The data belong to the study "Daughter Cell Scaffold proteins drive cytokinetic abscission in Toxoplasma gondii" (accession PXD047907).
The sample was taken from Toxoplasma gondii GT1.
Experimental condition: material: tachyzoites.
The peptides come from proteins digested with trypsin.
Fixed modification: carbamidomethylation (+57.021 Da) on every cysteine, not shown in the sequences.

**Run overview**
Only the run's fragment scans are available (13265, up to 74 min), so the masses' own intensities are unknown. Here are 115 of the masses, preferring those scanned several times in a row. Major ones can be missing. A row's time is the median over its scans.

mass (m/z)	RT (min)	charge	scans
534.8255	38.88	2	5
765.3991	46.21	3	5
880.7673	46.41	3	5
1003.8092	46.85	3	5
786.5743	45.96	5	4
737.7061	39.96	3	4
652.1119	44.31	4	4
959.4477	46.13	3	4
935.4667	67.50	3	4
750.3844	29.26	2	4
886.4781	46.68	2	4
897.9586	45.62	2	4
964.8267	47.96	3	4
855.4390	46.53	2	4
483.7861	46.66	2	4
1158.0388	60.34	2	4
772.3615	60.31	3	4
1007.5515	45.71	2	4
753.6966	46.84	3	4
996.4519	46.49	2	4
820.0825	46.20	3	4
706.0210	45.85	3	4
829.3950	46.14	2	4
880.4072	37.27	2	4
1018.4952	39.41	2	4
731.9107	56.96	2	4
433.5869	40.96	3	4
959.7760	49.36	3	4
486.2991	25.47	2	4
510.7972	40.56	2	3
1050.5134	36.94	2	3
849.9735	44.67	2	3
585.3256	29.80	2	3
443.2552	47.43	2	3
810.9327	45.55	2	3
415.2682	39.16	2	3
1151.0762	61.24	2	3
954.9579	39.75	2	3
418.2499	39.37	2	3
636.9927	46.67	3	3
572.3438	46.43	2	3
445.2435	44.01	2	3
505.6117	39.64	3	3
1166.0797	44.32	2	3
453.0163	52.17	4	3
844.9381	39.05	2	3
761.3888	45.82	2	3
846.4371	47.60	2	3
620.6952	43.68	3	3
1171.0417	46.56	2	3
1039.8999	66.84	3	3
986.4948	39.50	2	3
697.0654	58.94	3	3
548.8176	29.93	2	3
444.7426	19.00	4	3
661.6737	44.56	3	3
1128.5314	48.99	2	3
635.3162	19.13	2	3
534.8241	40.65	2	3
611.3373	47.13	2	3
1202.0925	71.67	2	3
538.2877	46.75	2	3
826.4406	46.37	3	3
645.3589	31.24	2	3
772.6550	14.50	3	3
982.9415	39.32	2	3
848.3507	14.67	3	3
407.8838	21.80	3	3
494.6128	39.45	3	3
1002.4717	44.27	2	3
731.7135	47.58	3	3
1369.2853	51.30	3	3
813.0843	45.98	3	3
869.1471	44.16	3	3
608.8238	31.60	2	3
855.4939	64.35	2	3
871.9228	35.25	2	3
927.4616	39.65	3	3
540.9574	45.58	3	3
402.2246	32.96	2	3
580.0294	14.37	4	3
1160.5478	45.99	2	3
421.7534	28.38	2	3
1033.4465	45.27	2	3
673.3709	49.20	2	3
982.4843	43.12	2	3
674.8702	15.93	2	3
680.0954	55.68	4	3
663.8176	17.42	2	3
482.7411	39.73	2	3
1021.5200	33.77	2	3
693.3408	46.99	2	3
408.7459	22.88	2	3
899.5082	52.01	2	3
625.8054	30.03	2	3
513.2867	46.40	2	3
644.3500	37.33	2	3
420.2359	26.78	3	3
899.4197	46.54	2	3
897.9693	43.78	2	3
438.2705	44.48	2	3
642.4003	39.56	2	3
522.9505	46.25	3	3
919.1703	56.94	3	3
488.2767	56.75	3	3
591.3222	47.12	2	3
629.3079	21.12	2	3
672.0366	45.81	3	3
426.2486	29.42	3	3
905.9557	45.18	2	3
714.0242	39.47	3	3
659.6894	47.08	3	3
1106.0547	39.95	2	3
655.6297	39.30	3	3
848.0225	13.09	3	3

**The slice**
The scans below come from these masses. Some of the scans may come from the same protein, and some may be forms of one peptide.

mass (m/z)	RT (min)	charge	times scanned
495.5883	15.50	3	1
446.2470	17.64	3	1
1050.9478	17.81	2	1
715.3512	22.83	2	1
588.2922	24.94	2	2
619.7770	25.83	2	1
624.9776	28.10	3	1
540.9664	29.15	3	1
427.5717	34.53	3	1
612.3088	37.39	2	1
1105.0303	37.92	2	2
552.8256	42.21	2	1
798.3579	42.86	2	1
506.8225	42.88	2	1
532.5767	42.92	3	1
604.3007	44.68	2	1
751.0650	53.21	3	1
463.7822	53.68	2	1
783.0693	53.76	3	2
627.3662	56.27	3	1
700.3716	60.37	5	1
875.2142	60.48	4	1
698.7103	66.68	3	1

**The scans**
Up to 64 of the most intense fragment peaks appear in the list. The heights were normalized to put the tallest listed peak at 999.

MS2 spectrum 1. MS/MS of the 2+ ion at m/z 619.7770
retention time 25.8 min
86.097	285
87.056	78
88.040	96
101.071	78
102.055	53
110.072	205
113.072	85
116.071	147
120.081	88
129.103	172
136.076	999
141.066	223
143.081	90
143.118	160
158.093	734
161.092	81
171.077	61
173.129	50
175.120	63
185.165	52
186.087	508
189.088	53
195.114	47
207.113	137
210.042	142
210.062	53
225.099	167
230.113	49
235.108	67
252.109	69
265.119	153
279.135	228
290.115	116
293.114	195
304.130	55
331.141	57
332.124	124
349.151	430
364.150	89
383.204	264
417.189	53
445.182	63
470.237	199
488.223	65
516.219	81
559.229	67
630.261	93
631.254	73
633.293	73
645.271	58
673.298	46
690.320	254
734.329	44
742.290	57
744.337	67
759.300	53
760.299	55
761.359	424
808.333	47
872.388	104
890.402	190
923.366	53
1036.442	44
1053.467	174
What it could be:
* NAYEAGYSHNL [0.99]
Peak identities: [(86.097, "imm. L/I"), (87.056, "a1"), (102.055, "imm. E"), (110.072, "imm. H"), (136.076, "imm. Y"), (158.093, "a2"), (186.087, "b2"), (207.113, "internal AY-CO"), (225.099, "internal SH"), (235.108, "internal AY"), (252.109, "internal HN"), (265.119, "internal YE-CO"), (293.114, "internal YE"), (331.141, "b3-H2O"), (332.124, "b3-NH3"), (349.151, "b3"), (364.150, "internal AYE"), (383.204, "y3"), (445.182, "internal GYSH"), (470.237, "y4"), (673.298, "y6-NH3"), (690.320, "y6"), (744.337, "y7-NH3"), (761.359, "y7"), (872.388, "y8-H2O"), (890.402, "y8"), (1036.442, "y9-NH3"), (1053.467, "y9")]

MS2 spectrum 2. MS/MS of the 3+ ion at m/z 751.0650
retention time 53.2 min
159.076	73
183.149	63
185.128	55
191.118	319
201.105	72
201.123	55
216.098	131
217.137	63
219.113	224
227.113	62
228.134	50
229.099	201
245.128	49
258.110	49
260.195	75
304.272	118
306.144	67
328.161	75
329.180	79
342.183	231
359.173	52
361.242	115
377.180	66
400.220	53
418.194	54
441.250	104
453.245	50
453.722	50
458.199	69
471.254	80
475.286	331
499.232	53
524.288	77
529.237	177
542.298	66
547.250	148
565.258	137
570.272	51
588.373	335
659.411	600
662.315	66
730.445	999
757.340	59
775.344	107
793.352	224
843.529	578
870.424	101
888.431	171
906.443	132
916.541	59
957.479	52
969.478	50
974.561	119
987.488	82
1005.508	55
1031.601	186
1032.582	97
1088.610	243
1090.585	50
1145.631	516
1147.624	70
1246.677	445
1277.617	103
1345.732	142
What it could be:
* FASSTAPMIVTGGGMLAAINTLK [0.99]
Peak identities: [(159.076, "internal AS"), (185.128, "internal LA"), (191.118, "a2"), (201.105, "b2-H2O"), (201.123, "internal VT"), (216.098, "internal NT"), (219.113, "b2"), (228.134, "internal IN"), (229.099, "internal PM"), (260.195, "y2"), (306.144, "b3"), (329.180, "internal INT"), (342.183, "internal PMI"), (359.173, "internal GGML"), (361.242, "y3"), (400.220, "internal AINT"), (441.250, "internal PMIV"), (475.286, "y4"), (542.298, "internal PMIVT"), (547.250, "b6-H2O"), (565.258, "b6"), (588.373, "y5"), (659.411, "y6"), (662.315, "b7"), (730.445, "y7"), (775.344, "b8-H2O"), (793.352, "b8"), (843.529, "y8"), (888.431, "b9-H2O"), (906.443, "b9"), (974.561, "y9"), (987.488, "b10-H2O"), (1005.508, "b10"), (1031.601, "y10"), (1088.610, "y11"), (1145.631, "y12"), (1246.677, "y13"), (1277.617, "b14"), (1345.732, "y14")]

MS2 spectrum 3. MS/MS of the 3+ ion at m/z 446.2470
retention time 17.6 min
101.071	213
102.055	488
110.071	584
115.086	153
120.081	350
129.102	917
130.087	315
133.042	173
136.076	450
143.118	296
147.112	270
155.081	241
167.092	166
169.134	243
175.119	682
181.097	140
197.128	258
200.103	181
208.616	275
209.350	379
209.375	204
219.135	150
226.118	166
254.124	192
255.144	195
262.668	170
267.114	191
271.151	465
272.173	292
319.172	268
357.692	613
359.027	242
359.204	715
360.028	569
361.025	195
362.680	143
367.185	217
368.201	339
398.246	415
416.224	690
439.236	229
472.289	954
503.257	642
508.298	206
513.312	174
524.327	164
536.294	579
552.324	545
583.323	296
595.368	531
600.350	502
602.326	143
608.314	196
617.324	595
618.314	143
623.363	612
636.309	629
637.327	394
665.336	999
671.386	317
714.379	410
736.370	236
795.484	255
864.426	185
What it could be:
* GGRPALAPGAAAAEK [0.95]
Peak identities: [(102.055, "imm. E"), (129.102, "y1-H2O"), (130.087, "y1-NH3"), (147.112, "y1"), (200.103, "internal GAA"), (226.118, "internal APG"), (254.124, "b3-NH3"), (271.151, "b3"), (357.692, "y8^2"), (368.201, "b4"), (416.224, "b10-NH3^2"), (439.236, "b5"), (524.327, "a6"), (552.324, "b6"), (595.368, "a7"), (617.324, "y7"), (623.363, "b7"), (714.379, "y8")]
Another precursor seems to contribute: NRPPAEAQLSPR/3 at m/z 445.91, with y1 175.119, y2 272.173, y3 359.204, y4 472.289, b5 536.294, b6 665.336, y6 671.386, b7 736.370, b8 864.426

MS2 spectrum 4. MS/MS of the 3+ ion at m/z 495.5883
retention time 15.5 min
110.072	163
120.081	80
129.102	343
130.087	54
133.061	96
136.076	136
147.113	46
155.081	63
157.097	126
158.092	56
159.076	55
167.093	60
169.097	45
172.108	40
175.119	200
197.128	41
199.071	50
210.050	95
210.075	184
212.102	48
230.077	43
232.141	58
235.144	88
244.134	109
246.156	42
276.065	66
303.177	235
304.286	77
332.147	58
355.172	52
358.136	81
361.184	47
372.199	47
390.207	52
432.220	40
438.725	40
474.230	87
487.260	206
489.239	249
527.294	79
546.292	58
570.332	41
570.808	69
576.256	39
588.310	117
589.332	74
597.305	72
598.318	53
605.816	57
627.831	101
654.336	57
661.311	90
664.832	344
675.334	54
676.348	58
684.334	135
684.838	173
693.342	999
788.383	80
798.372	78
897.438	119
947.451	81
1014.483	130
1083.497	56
What it could be:
* VGSARPEAEVGEQR [0.99]
Peak identities: [(129.102, "a2"), (157.097, "b2"), (158.092, "y1-NH3"), (159.076, "internal SA"), (175.119, "y1"), (303.177, "y2"), (372.199, "internal GSAR"), (432.220, "y3"), (489.239, "y4"), (588.310, "y5"), (664.832, "y12^2"), (684.334, "y13-H2O^2"), (684.838, "y13-H2O^2 13C"), (693.342, "y13^2"), (788.383, "y7"), (897.438, "b9"), (1014.483, "y9")]

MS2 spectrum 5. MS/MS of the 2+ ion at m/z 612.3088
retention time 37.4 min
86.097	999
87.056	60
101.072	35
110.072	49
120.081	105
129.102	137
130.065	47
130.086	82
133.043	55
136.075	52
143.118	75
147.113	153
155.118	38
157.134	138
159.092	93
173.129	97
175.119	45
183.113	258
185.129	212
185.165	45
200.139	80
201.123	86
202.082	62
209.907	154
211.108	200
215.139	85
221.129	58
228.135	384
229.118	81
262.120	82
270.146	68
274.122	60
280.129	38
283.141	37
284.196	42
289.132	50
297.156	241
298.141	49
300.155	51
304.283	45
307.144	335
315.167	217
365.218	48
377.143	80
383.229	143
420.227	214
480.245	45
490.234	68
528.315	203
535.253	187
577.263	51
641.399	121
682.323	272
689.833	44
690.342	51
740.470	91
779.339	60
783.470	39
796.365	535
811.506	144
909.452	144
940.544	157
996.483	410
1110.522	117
What it could be:
* LNSLNFDLCK [0.99]
Peak identities: [(86.097, "imm. L/I"), (87.056, "imm. N"), (120.081, "imm. F"), (129.102, "y1-H2O"), (130.086, "y1-NH3"), (133.043, "imm. C(cam)"), (147.113, "y1"), (173.129, "internal SL-CO"), (183.113, "internal SL-H2O"), (200.139, "a2"), (201.123, "internal SL"), (202.082, "internal NS"), (211.108, "b2-NH3"), (228.135, "b2"), (229.118, "internal DL"), (262.120, "internal NF"), (274.122, "internal LC"), (289.132, "y2-H2O"), (297.156, "b3-H2O"), (298.141, "b3-NH3"), (307.144, "y2"), (315.167, "b3"), (377.143, "internal NFD"), (420.227, "y3"), (490.234, "y8-NH3^2"), (535.253, "y4"), (682.323, "y5"), (779.339, "y6-NH3"), (796.365, "y6"), (909.452, "y7"), (996.483, "y8"), (1110.522, "y9")]

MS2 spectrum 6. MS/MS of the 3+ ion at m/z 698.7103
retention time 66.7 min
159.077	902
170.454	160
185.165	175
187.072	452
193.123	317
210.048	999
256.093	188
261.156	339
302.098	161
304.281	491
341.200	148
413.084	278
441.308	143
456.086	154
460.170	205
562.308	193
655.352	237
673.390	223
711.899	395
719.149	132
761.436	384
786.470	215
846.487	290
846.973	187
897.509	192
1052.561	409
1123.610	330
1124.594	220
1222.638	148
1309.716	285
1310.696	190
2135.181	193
What it could be:
* DADTGIVLSVAHEIEGLLGGK [0.99]
Peak identities: [(159.077, "a2"), (187.072, "b2"), (261.156, "y3"), (302.098, "b3"), (460.170, "b5"), (562.308, "y11^2"), (655.352, "y13^2"), (673.390, "y7"), (711.899, "y14^2"), (761.436, "y15^2"), (786.470, "y8"), (846.487, "y17^2"), (897.509, "y9-H2O"), (1052.561, "y10"), (1123.610, "y11"), (1309.716, "y13")]

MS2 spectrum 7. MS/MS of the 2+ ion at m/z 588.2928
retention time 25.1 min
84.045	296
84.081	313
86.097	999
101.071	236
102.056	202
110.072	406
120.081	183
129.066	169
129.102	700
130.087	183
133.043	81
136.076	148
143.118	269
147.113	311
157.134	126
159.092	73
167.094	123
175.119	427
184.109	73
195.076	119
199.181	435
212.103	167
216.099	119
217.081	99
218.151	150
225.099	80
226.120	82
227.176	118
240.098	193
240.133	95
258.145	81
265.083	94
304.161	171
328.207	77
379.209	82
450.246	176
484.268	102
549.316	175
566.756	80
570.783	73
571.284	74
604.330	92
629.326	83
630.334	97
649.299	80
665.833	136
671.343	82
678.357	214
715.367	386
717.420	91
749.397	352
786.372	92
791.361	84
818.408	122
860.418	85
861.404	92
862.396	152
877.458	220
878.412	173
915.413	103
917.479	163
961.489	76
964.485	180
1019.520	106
What it could be:
* NPSQAEVAGFR [0.99]
Peak identities: [(84.045, "imm. E-H2O"), (101.071, "imm. Q"), (102.056, "imm. E"), (120.081, "imm. F"), (175.119, "y1"), (184.109, "a2"), (195.076, "b2-NH3"), (212.103, "b2"), (379.209, "y3"), (450.246, "y4"), (549.316, "y5"), (678.357, "y6"), (749.397, "y7"), (877.458, "y8"), (964.485, "y9")]

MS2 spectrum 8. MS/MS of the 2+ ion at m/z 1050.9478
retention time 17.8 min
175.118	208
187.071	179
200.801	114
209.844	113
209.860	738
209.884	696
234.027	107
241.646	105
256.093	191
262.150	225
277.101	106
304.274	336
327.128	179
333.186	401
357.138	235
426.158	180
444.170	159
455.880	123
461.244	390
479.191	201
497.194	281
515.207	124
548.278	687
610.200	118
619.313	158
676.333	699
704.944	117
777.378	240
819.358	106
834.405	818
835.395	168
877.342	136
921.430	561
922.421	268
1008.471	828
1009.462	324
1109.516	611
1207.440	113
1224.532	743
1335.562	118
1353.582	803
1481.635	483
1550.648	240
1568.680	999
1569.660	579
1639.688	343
What it could be:
* DASTSASQEDTSSGTGASGAASR [0.99]
Peak identities: [(175.118, "y1"), (187.071, "b2"), (256.093, "b3-H2O"), (262.150, "y2"), (333.186, "y3"), (357.138, "b4-H2O"), (444.170, "b5-H2O"), (461.244, "y5"), (515.207, "b6-H2O"), (548.278, "y6"), (619.313, "y7"), (676.333, "y8"), (777.378, "y9"), (834.405, "y10"), (877.342, "b9"), (921.430, "y11"), (1008.471, "y12"), (1109.516, "y13"), (1224.532, "y14"), (1335.562, "y15-H2O"), (1353.582, "y15"), (1481.635, "y16"), (1550.648, "y17-H2O"), (1568.680, "y17"), (1639.688, "y18")]

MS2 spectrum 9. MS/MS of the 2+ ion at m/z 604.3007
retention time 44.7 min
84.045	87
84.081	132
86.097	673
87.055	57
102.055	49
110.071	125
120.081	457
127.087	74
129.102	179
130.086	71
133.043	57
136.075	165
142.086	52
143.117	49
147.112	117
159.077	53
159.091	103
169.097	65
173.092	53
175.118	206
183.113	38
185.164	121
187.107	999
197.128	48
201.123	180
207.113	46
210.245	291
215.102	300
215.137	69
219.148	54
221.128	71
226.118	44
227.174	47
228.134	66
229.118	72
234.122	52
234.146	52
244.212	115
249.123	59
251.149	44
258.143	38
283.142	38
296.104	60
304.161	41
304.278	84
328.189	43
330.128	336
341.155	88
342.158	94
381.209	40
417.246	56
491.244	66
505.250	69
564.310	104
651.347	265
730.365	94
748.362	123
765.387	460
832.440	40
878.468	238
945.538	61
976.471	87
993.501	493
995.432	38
What it could be:
* DVDLNSFLER [0.99]
Peak identities: [(84.045, "imm. E-H2O"), (86.097, "imm. L/I"), (87.055, "imm. N"), (102.055, "imm. E"), (120.081, "imm. F"), (175.118, "y1"), (187.107, "a2"), (201.123, "internal DL-CO"), (215.102, "b2"), (228.134, "internal LN"), (229.118, "internal DL"), (304.161, "y2"), (330.128, "b3"), (417.246, "y3"), (564.310, "y4"), (651.347, "y5"), (748.362, "y6-NH3"), (765.387, "y6"), (878.468, "y7"), (976.471, "y8-NH3"), (993.501, "y8")]

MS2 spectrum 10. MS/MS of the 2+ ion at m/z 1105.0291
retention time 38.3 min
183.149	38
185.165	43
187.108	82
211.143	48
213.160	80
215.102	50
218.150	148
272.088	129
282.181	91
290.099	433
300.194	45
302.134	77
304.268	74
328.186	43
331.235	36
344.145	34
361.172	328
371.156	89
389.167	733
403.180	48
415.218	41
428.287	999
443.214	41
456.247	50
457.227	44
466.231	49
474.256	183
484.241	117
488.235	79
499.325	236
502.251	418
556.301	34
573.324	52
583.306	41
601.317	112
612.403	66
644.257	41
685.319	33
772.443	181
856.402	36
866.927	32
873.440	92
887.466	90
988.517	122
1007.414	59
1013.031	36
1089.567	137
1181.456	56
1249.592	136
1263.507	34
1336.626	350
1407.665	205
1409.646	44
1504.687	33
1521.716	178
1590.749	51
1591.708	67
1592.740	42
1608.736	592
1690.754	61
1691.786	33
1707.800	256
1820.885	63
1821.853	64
What it could be: no reliable match

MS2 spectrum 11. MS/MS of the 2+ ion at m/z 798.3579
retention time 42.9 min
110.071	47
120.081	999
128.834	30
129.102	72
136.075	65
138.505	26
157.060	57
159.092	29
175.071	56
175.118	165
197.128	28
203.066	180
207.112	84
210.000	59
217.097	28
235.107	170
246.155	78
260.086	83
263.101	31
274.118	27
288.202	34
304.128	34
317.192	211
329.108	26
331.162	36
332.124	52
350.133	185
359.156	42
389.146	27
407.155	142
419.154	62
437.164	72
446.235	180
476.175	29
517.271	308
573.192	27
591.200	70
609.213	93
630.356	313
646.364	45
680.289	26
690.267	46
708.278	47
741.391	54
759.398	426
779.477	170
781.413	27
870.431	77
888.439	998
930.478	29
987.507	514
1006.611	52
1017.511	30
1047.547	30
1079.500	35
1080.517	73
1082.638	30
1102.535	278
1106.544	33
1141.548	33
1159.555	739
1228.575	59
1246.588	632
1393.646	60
What it could be:
* SDFSGDVEELAEAAR [0.99]
Peak identities: [(120.081, "imm. F"), (175.071, "a2"), (175.118, "y1"), (203.066, "b2"), (207.112, "internal FS-CO"), (217.097, "internal FS-H2O"), (235.107, "internal FS"), (246.155, "y2"), (260.086, "internal SGD"), (263.101, "internal DF"), (317.192, "y3"), (332.124, "b3-H2O"), (350.133, "b3"), (359.156, "internal SGDV"), (407.155, "internal DFSG"), (419.154, "b4-H2O"), (437.164, "b4"), (446.235, "y4"), (476.175, "b5-H2O"), (517.271, "y5"), (591.200, "b6-H2O"), (609.213, "b6"), (630.356, "y6"), (680.289, "a7"), (690.267, "b7-H2O"), (708.278, "b7"), (741.391, "y7-H2O"), (759.398, "y7"), (870.431, "y8-H2O"), (888.439, "y8"), (987.507, "y9"), (1102.535, "y10"), (1141.548, "y11-H2O"), (1159.555, "y11"), (1228.575, "y12-H2O"), (1246.588, "y12"), (1393.646, "y13")]

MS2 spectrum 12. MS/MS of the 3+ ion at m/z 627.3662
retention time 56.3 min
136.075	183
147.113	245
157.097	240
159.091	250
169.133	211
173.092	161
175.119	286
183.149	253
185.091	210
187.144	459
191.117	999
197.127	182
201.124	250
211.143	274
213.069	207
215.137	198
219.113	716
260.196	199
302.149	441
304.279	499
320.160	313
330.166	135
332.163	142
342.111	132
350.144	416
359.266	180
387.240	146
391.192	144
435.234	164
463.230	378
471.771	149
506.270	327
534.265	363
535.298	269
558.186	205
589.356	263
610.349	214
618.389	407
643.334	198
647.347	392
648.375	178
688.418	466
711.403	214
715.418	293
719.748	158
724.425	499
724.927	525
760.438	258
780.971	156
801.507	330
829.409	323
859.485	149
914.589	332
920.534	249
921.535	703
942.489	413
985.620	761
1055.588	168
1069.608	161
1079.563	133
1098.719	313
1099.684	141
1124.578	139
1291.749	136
What it could be:
* FATIPDHLALIVTEVLK [0.99]
Peak identities: [(147.113, "y1"), (191.117, "a2"), (219.113, "b2"), (260.196, "y2"), (302.149, "b3-H2O"), (320.160, "b3"), (330.166, "internal VTE"), (350.144, "internal PDH"), (359.266, "y3"), (463.230, "internal IPDH"), (534.265, "internal PDHLA"), (589.356, "y5"), (618.389, "y11^2"), (647.347, "internal PDHLAL"), (688.418, "y6"), (715.418, "y13-H2O^2"), (724.425, "y13^2"), (724.927, "y13^2 13C"), (780.971, "y14^2"), (801.507, "y7"), (914.589, "y8"), (985.620, "y9"), (1098.719, "y10"), (1291.749, "b12")]

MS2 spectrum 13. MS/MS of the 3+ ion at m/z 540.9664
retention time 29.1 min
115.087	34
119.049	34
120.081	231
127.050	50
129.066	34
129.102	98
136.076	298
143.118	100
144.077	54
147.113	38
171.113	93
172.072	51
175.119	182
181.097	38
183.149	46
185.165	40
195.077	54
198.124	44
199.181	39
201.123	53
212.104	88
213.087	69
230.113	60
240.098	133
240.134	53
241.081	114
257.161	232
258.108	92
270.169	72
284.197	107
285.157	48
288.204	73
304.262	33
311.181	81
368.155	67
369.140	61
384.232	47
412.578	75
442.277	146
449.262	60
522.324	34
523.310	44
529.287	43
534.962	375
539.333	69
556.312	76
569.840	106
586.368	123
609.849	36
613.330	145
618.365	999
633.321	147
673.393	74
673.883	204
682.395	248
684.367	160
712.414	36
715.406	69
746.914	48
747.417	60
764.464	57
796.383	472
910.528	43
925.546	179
What it could be:
* QEQPGRPLEGLQIR [0.99]
Peak identities: [(143.118, "internal GL-CO"), (171.113, "internal GL"), (175.119, "y1"), (230.113, "a2"), (240.098, "b2-H2O"), (241.081, "b2-NH3"), (258.108, "b2"), (288.204, "y2"), (311.181, "internal PGR"), (368.155, "b3-H2O"), (369.140, "b3-NH3"), (412.578, "y11^3"), (534.962, "prec-H2O^3"), (569.840, "y10^2"), (586.368, "y5"), (609.849, "y11-NH3^2"), (618.365, "y11^2"), (673.393, "y12-H2O^2"), (673.883, "y12-NH3^2"), (682.395, "y12^2"), (715.406, "y6"), (746.914, "y13^2"), (747.417, "y13^2 13C"), (925.546, "y8")]

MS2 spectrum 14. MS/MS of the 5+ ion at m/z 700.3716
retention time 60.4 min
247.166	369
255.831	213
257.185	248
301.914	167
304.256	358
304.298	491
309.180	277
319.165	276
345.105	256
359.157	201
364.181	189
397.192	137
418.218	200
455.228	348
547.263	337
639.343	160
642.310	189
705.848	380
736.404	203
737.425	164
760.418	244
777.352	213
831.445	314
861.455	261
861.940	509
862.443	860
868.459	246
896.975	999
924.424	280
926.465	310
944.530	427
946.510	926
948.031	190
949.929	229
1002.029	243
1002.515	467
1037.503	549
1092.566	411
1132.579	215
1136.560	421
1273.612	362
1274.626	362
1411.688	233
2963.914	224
What it could be:
* SIAGPDGKPLADLGWQVGVILHHVLFTEEWGR [0.90]
Peak identities: [(418.218, "y3"), (547.263, "y4"), (705.848, "y11^2"), (777.352, "y6"), (868.459, "y14^2"), (896.975, "y15^2"), (924.424, "y7"), (946.510, "y16^2"), (1002.029, "y17-NH3^2"), (1037.503, "y8"), (1136.560, "y9"), (1273.612, "y10"), (1274.626, "y10 13C")]

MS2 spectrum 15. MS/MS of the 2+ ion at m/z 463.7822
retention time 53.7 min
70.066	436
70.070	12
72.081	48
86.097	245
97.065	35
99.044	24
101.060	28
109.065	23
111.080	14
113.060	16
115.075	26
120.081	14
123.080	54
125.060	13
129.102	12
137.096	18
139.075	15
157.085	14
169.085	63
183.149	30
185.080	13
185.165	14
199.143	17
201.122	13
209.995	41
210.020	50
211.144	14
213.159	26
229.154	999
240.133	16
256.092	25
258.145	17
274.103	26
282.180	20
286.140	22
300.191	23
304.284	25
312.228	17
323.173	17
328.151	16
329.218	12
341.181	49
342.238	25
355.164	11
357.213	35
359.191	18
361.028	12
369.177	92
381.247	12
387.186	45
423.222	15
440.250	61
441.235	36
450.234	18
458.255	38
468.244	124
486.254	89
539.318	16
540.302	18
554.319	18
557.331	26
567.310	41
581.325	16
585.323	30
What it could be:
* EGSLVVIPL [0.99]
Peak identities: [(70.066, "imm. P"), (72.081, "imm. V"), (86.097, "imm. L/I"), (185.165, "internal LV-CO"), (199.143, "internal VV"), (201.122, "internal SL"), (211.144, "y2-H2O"), (213.159, "internal LV"), (229.154, "y2"), (240.133, "internal GSL-H2O"), (256.092, "b3-H2O"), (258.145, "internal GSL"), (274.103, "b3"), (282.180, "internal SLV-H2O"), (300.191, "internal SLV"), (312.228, "internal LVV"), (342.238, "y3"), (357.213, "internal GSLV"), (359.191, "a4"), (369.177, "b4-H2O"), (387.186, "b4"), (468.244, "b5-H2O"), (486.254, "b5"), (557.331, "a6"), (567.310, "b6-H2O"), (585.323, "b6")]

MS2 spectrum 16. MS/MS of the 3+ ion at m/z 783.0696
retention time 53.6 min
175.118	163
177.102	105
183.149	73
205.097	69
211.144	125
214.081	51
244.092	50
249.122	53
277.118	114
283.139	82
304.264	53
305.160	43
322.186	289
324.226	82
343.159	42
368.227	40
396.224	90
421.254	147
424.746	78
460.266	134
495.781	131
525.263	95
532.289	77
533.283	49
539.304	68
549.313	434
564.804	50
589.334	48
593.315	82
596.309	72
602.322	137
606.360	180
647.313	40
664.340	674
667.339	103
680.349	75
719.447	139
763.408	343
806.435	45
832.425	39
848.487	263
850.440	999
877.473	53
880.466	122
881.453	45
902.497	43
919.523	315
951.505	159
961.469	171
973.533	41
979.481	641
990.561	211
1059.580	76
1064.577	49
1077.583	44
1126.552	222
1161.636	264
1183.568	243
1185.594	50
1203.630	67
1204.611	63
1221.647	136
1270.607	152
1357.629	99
What it could be:
* LPLPANIEAASSGFESVDQVFR [0.98]
Peak identities: [(175.118, "y1"), (177.102, "internal GF-CO"), (183.149, "a2"), (205.097, "internal GF"), (211.144, "b2"), (244.092, "internal DQ"), (249.122, "internal FE-CO"), (277.118, "internal FE"), (283.139, "internal PAN"), (305.160, "y2-NH3"), (322.186, "y2"), (324.226, "b3"), (343.159, "internal VDQ"), (396.224, "internal LPAN"), (421.254, "y3"), (525.263, "internal PANIE"), (532.289, "y4-NH3"), (549.313, "y4"), (589.334, "b6-NH3"), (606.360, "b6"), (647.313, "y5-NH3"), (664.340, "y5"), (719.447, "b7"), (763.408, "y6"), (832.425, "y7-H2O"), (848.487, "b8"), (850.440, "y7"), (902.497, "b9-NH3"), (919.523, "b9"), (961.469, "y8-H2O"), (973.533, "b10-NH3"), (979.481, "y8"), (990.561, "b10"), (1059.580, "b11-H2O"), (1077.583, "b11"), (1126.552, "y9"), (1183.568, "y10"), (1203.630, "b13-H2O"), (1204.611, "b13-NH3"), (1221.647, "b13"), (1270.607, "y11"), (1357.629, "y12")]
Another precursor seems to contribute: TSTNPIASIFAWTR/2 at m/z 782.91, with y4 533.283, y5 680.349, y7 880.466, y8 951.505, y10 1161.636

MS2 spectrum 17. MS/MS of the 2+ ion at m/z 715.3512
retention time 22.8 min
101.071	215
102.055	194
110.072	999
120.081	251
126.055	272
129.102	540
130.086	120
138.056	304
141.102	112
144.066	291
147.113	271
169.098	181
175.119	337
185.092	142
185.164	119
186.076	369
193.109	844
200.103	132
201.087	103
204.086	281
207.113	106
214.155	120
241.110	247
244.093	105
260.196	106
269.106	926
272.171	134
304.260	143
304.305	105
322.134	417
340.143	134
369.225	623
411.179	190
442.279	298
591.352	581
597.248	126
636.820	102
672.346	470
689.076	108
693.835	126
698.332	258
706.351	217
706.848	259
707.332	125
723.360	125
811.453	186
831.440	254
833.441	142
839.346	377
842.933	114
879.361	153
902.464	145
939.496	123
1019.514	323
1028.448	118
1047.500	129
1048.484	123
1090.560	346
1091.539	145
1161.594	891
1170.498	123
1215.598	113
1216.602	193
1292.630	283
What it could be:
* HMAAGENQPSFIK [0.99]
Peak identities: [(101.071, "imm. Q"), (102.055, "imm. E"), (110.072, "imm. H"), (120.081, "imm. F"), (129.102, "y1-H2O"), (130.086, "y1-NH3"), (147.113, "y1"), (185.092, "internal PS"), (200.103, "internal AAG"), (241.110, "a2"), (244.093, "internal EN"), (260.196, "y2"), (269.106, "b2"), (322.134, "b3-H2O"), (340.143, "b3"), (411.179, "b4"), (591.352, "y5"), (597.248, "b6"), (839.346, "b8"), (1019.514, "y9"), (1090.560, "y10"), (1161.594, "y11"), (1170.498, "b11"), (1292.630, "y12")]

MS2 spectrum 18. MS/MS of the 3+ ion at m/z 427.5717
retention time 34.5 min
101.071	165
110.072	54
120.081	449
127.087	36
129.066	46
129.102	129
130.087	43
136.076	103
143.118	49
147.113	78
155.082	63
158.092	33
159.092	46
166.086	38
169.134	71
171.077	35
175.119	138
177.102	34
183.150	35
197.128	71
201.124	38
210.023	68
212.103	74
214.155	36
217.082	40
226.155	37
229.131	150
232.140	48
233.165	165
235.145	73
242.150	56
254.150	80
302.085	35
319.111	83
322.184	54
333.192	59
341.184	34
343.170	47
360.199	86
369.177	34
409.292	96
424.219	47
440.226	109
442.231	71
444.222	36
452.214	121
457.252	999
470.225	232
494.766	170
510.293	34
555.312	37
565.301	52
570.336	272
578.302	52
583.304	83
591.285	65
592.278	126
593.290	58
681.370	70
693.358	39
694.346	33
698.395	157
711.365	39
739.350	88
What it could be:
* TDGPVIQLPNAR [0.99]
Peak identities: [(101.071, "imm. Q"), (127.087, "internal GP-CO"), (155.082, "internal GP"), (158.092, "y1-NH3"), (169.134, "internal PV-CO"), (175.119, "y1"), (197.128, "internal PV"), (212.103, "internal PN"), (214.155, "internal IQ-CO"), (217.082, "b2"), (229.131, "y4^2"), (242.150, "internal IQ"), (254.150, "internal GPV"), (341.184, "y6-NH3^2"), (343.170, "y3-NH3"), (360.199, "y3"), (369.177, "internal DGPV"), (440.226, "y4-NH3"), (442.231, "a5"), (452.214, "b5-H2O"), (457.252, "y4"), (470.225, "b5"), (555.312, "a6"), (565.301, "b6-H2O"), (570.336, "y5"), (583.304, "b6"), (681.370, "y6-NH3"), (693.358, "b7-H2O"), (694.346, "b7-NH3"), (698.395, "y6"), (711.365, "b7")]

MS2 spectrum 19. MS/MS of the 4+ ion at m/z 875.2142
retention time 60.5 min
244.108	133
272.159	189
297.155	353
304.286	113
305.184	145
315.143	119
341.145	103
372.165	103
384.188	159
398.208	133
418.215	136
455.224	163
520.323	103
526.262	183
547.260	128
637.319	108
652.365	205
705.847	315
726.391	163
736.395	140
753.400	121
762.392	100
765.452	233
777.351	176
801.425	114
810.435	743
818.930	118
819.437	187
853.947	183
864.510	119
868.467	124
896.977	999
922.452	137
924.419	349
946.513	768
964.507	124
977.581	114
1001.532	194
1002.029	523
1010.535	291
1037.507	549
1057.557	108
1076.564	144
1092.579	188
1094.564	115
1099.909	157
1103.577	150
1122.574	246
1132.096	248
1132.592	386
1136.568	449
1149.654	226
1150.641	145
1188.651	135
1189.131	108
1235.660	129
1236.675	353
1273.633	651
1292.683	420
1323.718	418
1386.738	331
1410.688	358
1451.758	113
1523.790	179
Same neutral mass as scan 14, in a different charge state and at about the same time. Recurring here: scan 14's y7, y8, y9, y10, y11^2, y14^2, y15^2 and y16^2.
What it could be:
* SIAGPDGKPLADLGWQVGVILHHVLFTEEWGR [0.99]
Peak identities: [(244.108, "internal GW"), (272.159, "b3"), (315.143, "internal WQ"), (341.145, "internal AGPD"), (372.165, "internal GWQ"), (418.215, "y3"), (547.260, "y4"), (637.319, "y10^2"), (705.847, "y11^2"), (762.392, "y12^2"), (777.351, "y6"), (818.930, "y13^2"), (819.437, "y13^2 13C"), (868.467, "y14^2"), (896.977, "y15^2"), (924.419, "y7"), (946.513, "y16^2"), (1001.532, "y17-H2O^2"), (1002.029, "y17-NH3^2"), (1010.535, "y17^2"), (1037.507, "y8"), (1094.564, "y18-H2O^2"), (1099.909, "y30^3"), (1103.577, "y18^2"), (1122.574, "b12"), (1132.096, "y19^2"), (1132.592, "y19^2 13C"), (1136.568, "y9"), (1235.660, "b13"), (1273.633, "y10"), (1292.683, "b14"), (1386.738, "y24^2"), (1410.688, "y11"), (1523.790, "y12")]

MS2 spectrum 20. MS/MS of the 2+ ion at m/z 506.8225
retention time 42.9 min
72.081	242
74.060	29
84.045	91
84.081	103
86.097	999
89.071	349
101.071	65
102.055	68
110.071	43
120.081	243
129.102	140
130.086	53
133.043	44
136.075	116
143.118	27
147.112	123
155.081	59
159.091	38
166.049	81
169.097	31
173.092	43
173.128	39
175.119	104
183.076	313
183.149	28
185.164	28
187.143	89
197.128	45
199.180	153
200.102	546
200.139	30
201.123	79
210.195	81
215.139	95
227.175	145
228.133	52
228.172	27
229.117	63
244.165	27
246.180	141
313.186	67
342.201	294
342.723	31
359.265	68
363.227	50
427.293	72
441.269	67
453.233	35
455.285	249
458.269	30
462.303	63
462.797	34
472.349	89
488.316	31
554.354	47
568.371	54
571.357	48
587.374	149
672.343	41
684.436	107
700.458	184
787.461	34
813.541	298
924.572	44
What it could be:
* AQLIDLIVK [0.99]
Peak identities: [(72.081, "imm. V"), (84.045, "imm. Q-NH3"), (84.081, "imm. K-NH3"), (86.097, "imm. L/I"), (101.071, "imm. Q"), (129.102, "y1-H2O"), (130.086, "y1-NH3"), (147.112, "y1"), (183.076, "b2-NH3"), (199.180, "internal LI-CO"), (200.102, "b2"), (201.123, "internal ID-CO"), (227.175, "internal LI"), (229.117, "internal ID"), (246.180, "y2"), (313.186, "b3"), (342.201, "internal LID"), (359.265, "y3"), (441.269, "internal DLIV"), (455.285, "internal LIDL"), (462.303, "y8-H2O^2"), (472.349, "y4"), (587.374, "y5"), (700.458, "y6"), (813.541, "y7"), (924.572, "y8-NH3")]

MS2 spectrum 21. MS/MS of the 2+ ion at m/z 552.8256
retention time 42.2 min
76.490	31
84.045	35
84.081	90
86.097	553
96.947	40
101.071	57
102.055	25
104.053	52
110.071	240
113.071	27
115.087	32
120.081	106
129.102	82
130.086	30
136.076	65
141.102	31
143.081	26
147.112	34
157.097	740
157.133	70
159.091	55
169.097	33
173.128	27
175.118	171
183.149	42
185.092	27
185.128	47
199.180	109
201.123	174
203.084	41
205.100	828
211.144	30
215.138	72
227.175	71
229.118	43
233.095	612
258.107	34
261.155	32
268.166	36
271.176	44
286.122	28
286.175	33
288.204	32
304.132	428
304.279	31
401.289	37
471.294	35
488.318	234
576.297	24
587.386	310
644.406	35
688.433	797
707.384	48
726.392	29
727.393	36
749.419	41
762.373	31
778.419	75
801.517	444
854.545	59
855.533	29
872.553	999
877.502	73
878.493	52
What it could be:
* TMALTVSLLR [0.99]
Peak identities: [(86.097, "imm. L/I"), (104.053, "imm. M"), (157.133, "internal AL-CO"), (173.128, "internal TV-CO"), (175.118, "y1"), (185.128, "internal AL"), (199.180, "internal LL-CO"), (201.123, "internal TV"), (203.084, "internal MA"), (205.100, "a2"), (215.138, "internal LT"), (227.175, "internal LL"), (233.095, "b2"), (268.166, "internal ALT-H2O"), (271.176, "y2-NH3"), (286.122, "b3-H2O"), (286.175, "internal ALT"), (288.204, "y2"), (304.132, "b3"), (401.289, "y3"), (471.294, "y4-NH3"), (488.318, "y4"), (587.386, "y5"), (688.433, "y6"), (801.517, "y7"), (854.545, "y8-H2O"), (855.533, "y8-NH3"), (872.553, "y8")]

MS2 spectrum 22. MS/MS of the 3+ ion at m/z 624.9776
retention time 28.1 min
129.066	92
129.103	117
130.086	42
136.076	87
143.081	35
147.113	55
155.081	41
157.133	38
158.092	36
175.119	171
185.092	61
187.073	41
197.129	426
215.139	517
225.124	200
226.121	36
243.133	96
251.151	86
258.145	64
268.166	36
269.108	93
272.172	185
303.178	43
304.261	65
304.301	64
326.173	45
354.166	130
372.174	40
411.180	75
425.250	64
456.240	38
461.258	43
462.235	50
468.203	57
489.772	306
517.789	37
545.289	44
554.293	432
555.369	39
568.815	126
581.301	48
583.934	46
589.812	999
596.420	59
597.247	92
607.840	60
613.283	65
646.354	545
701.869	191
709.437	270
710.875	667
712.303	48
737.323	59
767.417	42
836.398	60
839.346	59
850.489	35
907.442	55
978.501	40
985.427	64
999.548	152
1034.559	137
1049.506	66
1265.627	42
Relative to scan 17, this peptide measures about 443.22 Da heavier. The peaks in common include scan 17's b2, b4, b6, b8 and y1. Shifted by that mass: that scan's y5 to 1034.559 (y8 here).
What it could be:
* HMAAGENQPSFIKWEK [0.90]
Peak identities: [(129.103, "y1-H2O"), (130.086, "y1-NH3"), (147.113, "y1"), (258.145, "y2-H2O"), (269.108, "b2"), (411.180, "b4"), (462.235, "y3"), (468.203, "b5"), (517.789, "y8^2"), (597.247, "b6"), (839.346, "b8"), (850.489, "y6"), (1034.559, "y8")]

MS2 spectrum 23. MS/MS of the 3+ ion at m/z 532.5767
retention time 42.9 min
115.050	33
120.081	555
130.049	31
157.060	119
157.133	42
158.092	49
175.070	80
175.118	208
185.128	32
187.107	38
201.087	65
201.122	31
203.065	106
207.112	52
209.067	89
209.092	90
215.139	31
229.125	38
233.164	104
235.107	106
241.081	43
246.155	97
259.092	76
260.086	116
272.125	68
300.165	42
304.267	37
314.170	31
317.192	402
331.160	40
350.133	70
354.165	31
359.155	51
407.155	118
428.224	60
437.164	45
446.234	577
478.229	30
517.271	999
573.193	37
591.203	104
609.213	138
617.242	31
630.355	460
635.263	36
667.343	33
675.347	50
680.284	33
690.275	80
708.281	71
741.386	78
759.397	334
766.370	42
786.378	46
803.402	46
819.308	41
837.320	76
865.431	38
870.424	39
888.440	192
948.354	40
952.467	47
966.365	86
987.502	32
The same neutral mass as scan 11, at another charge and at about the same time. Shared peaks include that scan's y2, y3, y4, y5, y6, y7, y8 and y9.
What it could be:
* SDFSGDVEELAEAAR [0.99]
Peak identities: [(120.081, "imm. F"), (157.133, "internal LA-CO"), (158.092, "y1-NH3"), (175.070, "a2"), (175.118, "y1"), (185.128, "internal LA"), (201.087, "internal AE"), (203.065, "b2"), (207.112, "internal FS-CO"), (235.107, "internal FS"), (241.081, "internal EE-H2O"), (246.155, "y2"), (259.092, "internal EE"), (260.086, "internal SGD"), (272.125, "internal GDV"), (300.165, "y3-NH3"), (314.170, "internal ELA"), (317.192, "y3"), (350.133, "b3"), (359.155, "internal SGDV"), (407.155, "internal DFSG"), (428.224, "y4-H2O"), (437.164, "b4"), (446.234, "y4"), (517.271, "y5"), (591.203, "b6-H2O"), (609.213, "b6"), (630.355, "y6"), (680.284, "a7"), (690.275, "b7-H2O"), (708.281, "b7"), (741.386, "y7-H2O"), (759.397, "y7"), (819.308, "b8-H2O"), (837.320, "b8"), (870.424, "y8-H2O"), (888.440, "y8"), (948.354, "b9-H2O"), (966.365, "b9"), (987.502, "y9")]

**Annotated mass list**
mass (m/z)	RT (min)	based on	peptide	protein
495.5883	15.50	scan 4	VGSARPEAEVGEQR	Cyclin-dependent kinase 2 homolog (S7UI68)
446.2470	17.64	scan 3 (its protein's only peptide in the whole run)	GGRPALAPGAAAAEK	GCF C-terminal domain-containing protein (S7UGN1) (rests on one peptide)
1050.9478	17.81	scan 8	DASTSASQEDTSSGTGASGAASR	Cyclin-dependent kinase 2 homolog (S7UI68)
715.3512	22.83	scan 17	HMAAGENQPSFIK	NTP3 (or a close relative)
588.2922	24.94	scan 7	NPSQAEVAGFR	Splicing factor Cactin (S7VMZ6)
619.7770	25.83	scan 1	NAYEAGYSHNL	NTP3 (or a close relative)
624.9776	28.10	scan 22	HMAAGENQPSFIKWEK	NTP3 (or a close relative)
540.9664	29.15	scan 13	QEQPGRPLEGLQIR	Ubiquitin-like domain-containing protein (S7UHF3)
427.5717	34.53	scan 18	TDGPVIQLPNAR	NTP3 (or a close relative)
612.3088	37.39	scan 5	LNSLNFDLCK	NTP3 (or a close relative)
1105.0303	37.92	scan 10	not assigned	-
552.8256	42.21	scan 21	TMALTVSLLR	NTP3 (or a close relative)
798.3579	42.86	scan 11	SDFSGDVEELAEAAR	NTP3 (or a close relative)
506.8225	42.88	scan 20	AQLIDLIVK	Splicing factor Cactin (S7VMZ6)
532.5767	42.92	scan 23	SDFSGDVEELAEAAR	NTP3 (or a close relative)
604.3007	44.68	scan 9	DVDLNSFLER	Protein-serine/threonine kinase (S7UKA1)
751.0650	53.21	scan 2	FASSTAPMIVTGGGMLAAINTLK	NTP3 (or a close relative)
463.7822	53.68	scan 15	EGSLVVIPL	Ubiquitin-like domain-containing protein (S7UHF3)
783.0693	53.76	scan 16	LPLPANIEAASSGFESVDQVFR	NTP3 (or a close relative)
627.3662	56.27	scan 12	FATIPDHLALIVTEVLK	Protein-serine/threonine kinase (S7UKA1)
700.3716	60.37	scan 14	SIAGPDGKPLADLGWQVGVILHHVLFTEEWGR	NTP3 (or a close relative)
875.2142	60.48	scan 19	SIAGPDGKPLADLGWQVGVILHHVLFTEEWGR	NTP3 (or a close relative)
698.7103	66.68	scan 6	DADTGIVLSVAHEIEGLLGGK	Splicing factor Cactin (S7VMZ6)

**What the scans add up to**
- Scans 1, 2, 5, 11, 14, 16, 17, 18, 19, 21, 22 and 23: 10 peptides of Nucleoside-triphosphatase 1 (NTP3, Q27893). These scans cover residues 458-502, 509-523, 534-545 and 550-628 of its 628 residues. Each could also come from a close relative.
- Scans 4 and 8: 2 peptides of Cyclin-dependent kinase 2 homolog (TGGT1_304970, S7UI68). These scans cover residues 406-428 and 927-940 of its 1373 residues.
- Scans 6, 7 and 20: 3 peptides of Splicing factor Cactin (TGGT1_244380, S7VMZ6). These scans cover residues 27-37, 176-184 and 297-317 of its 688 residues.
- Scans 9 and 12: 2 peptides of Protein-serine/threonine kinase (TGGT1_318560, S7UKA1). These scans cover residues 215-224 and 294-310 of its 468 residues.
- Scans 13 and 15: 2 peptides of Ubiquitin-like domain-containing protein (TGGT1_266970, S7UHF3). These scans cover residues 172-185 and 298-306 of its 306 residues.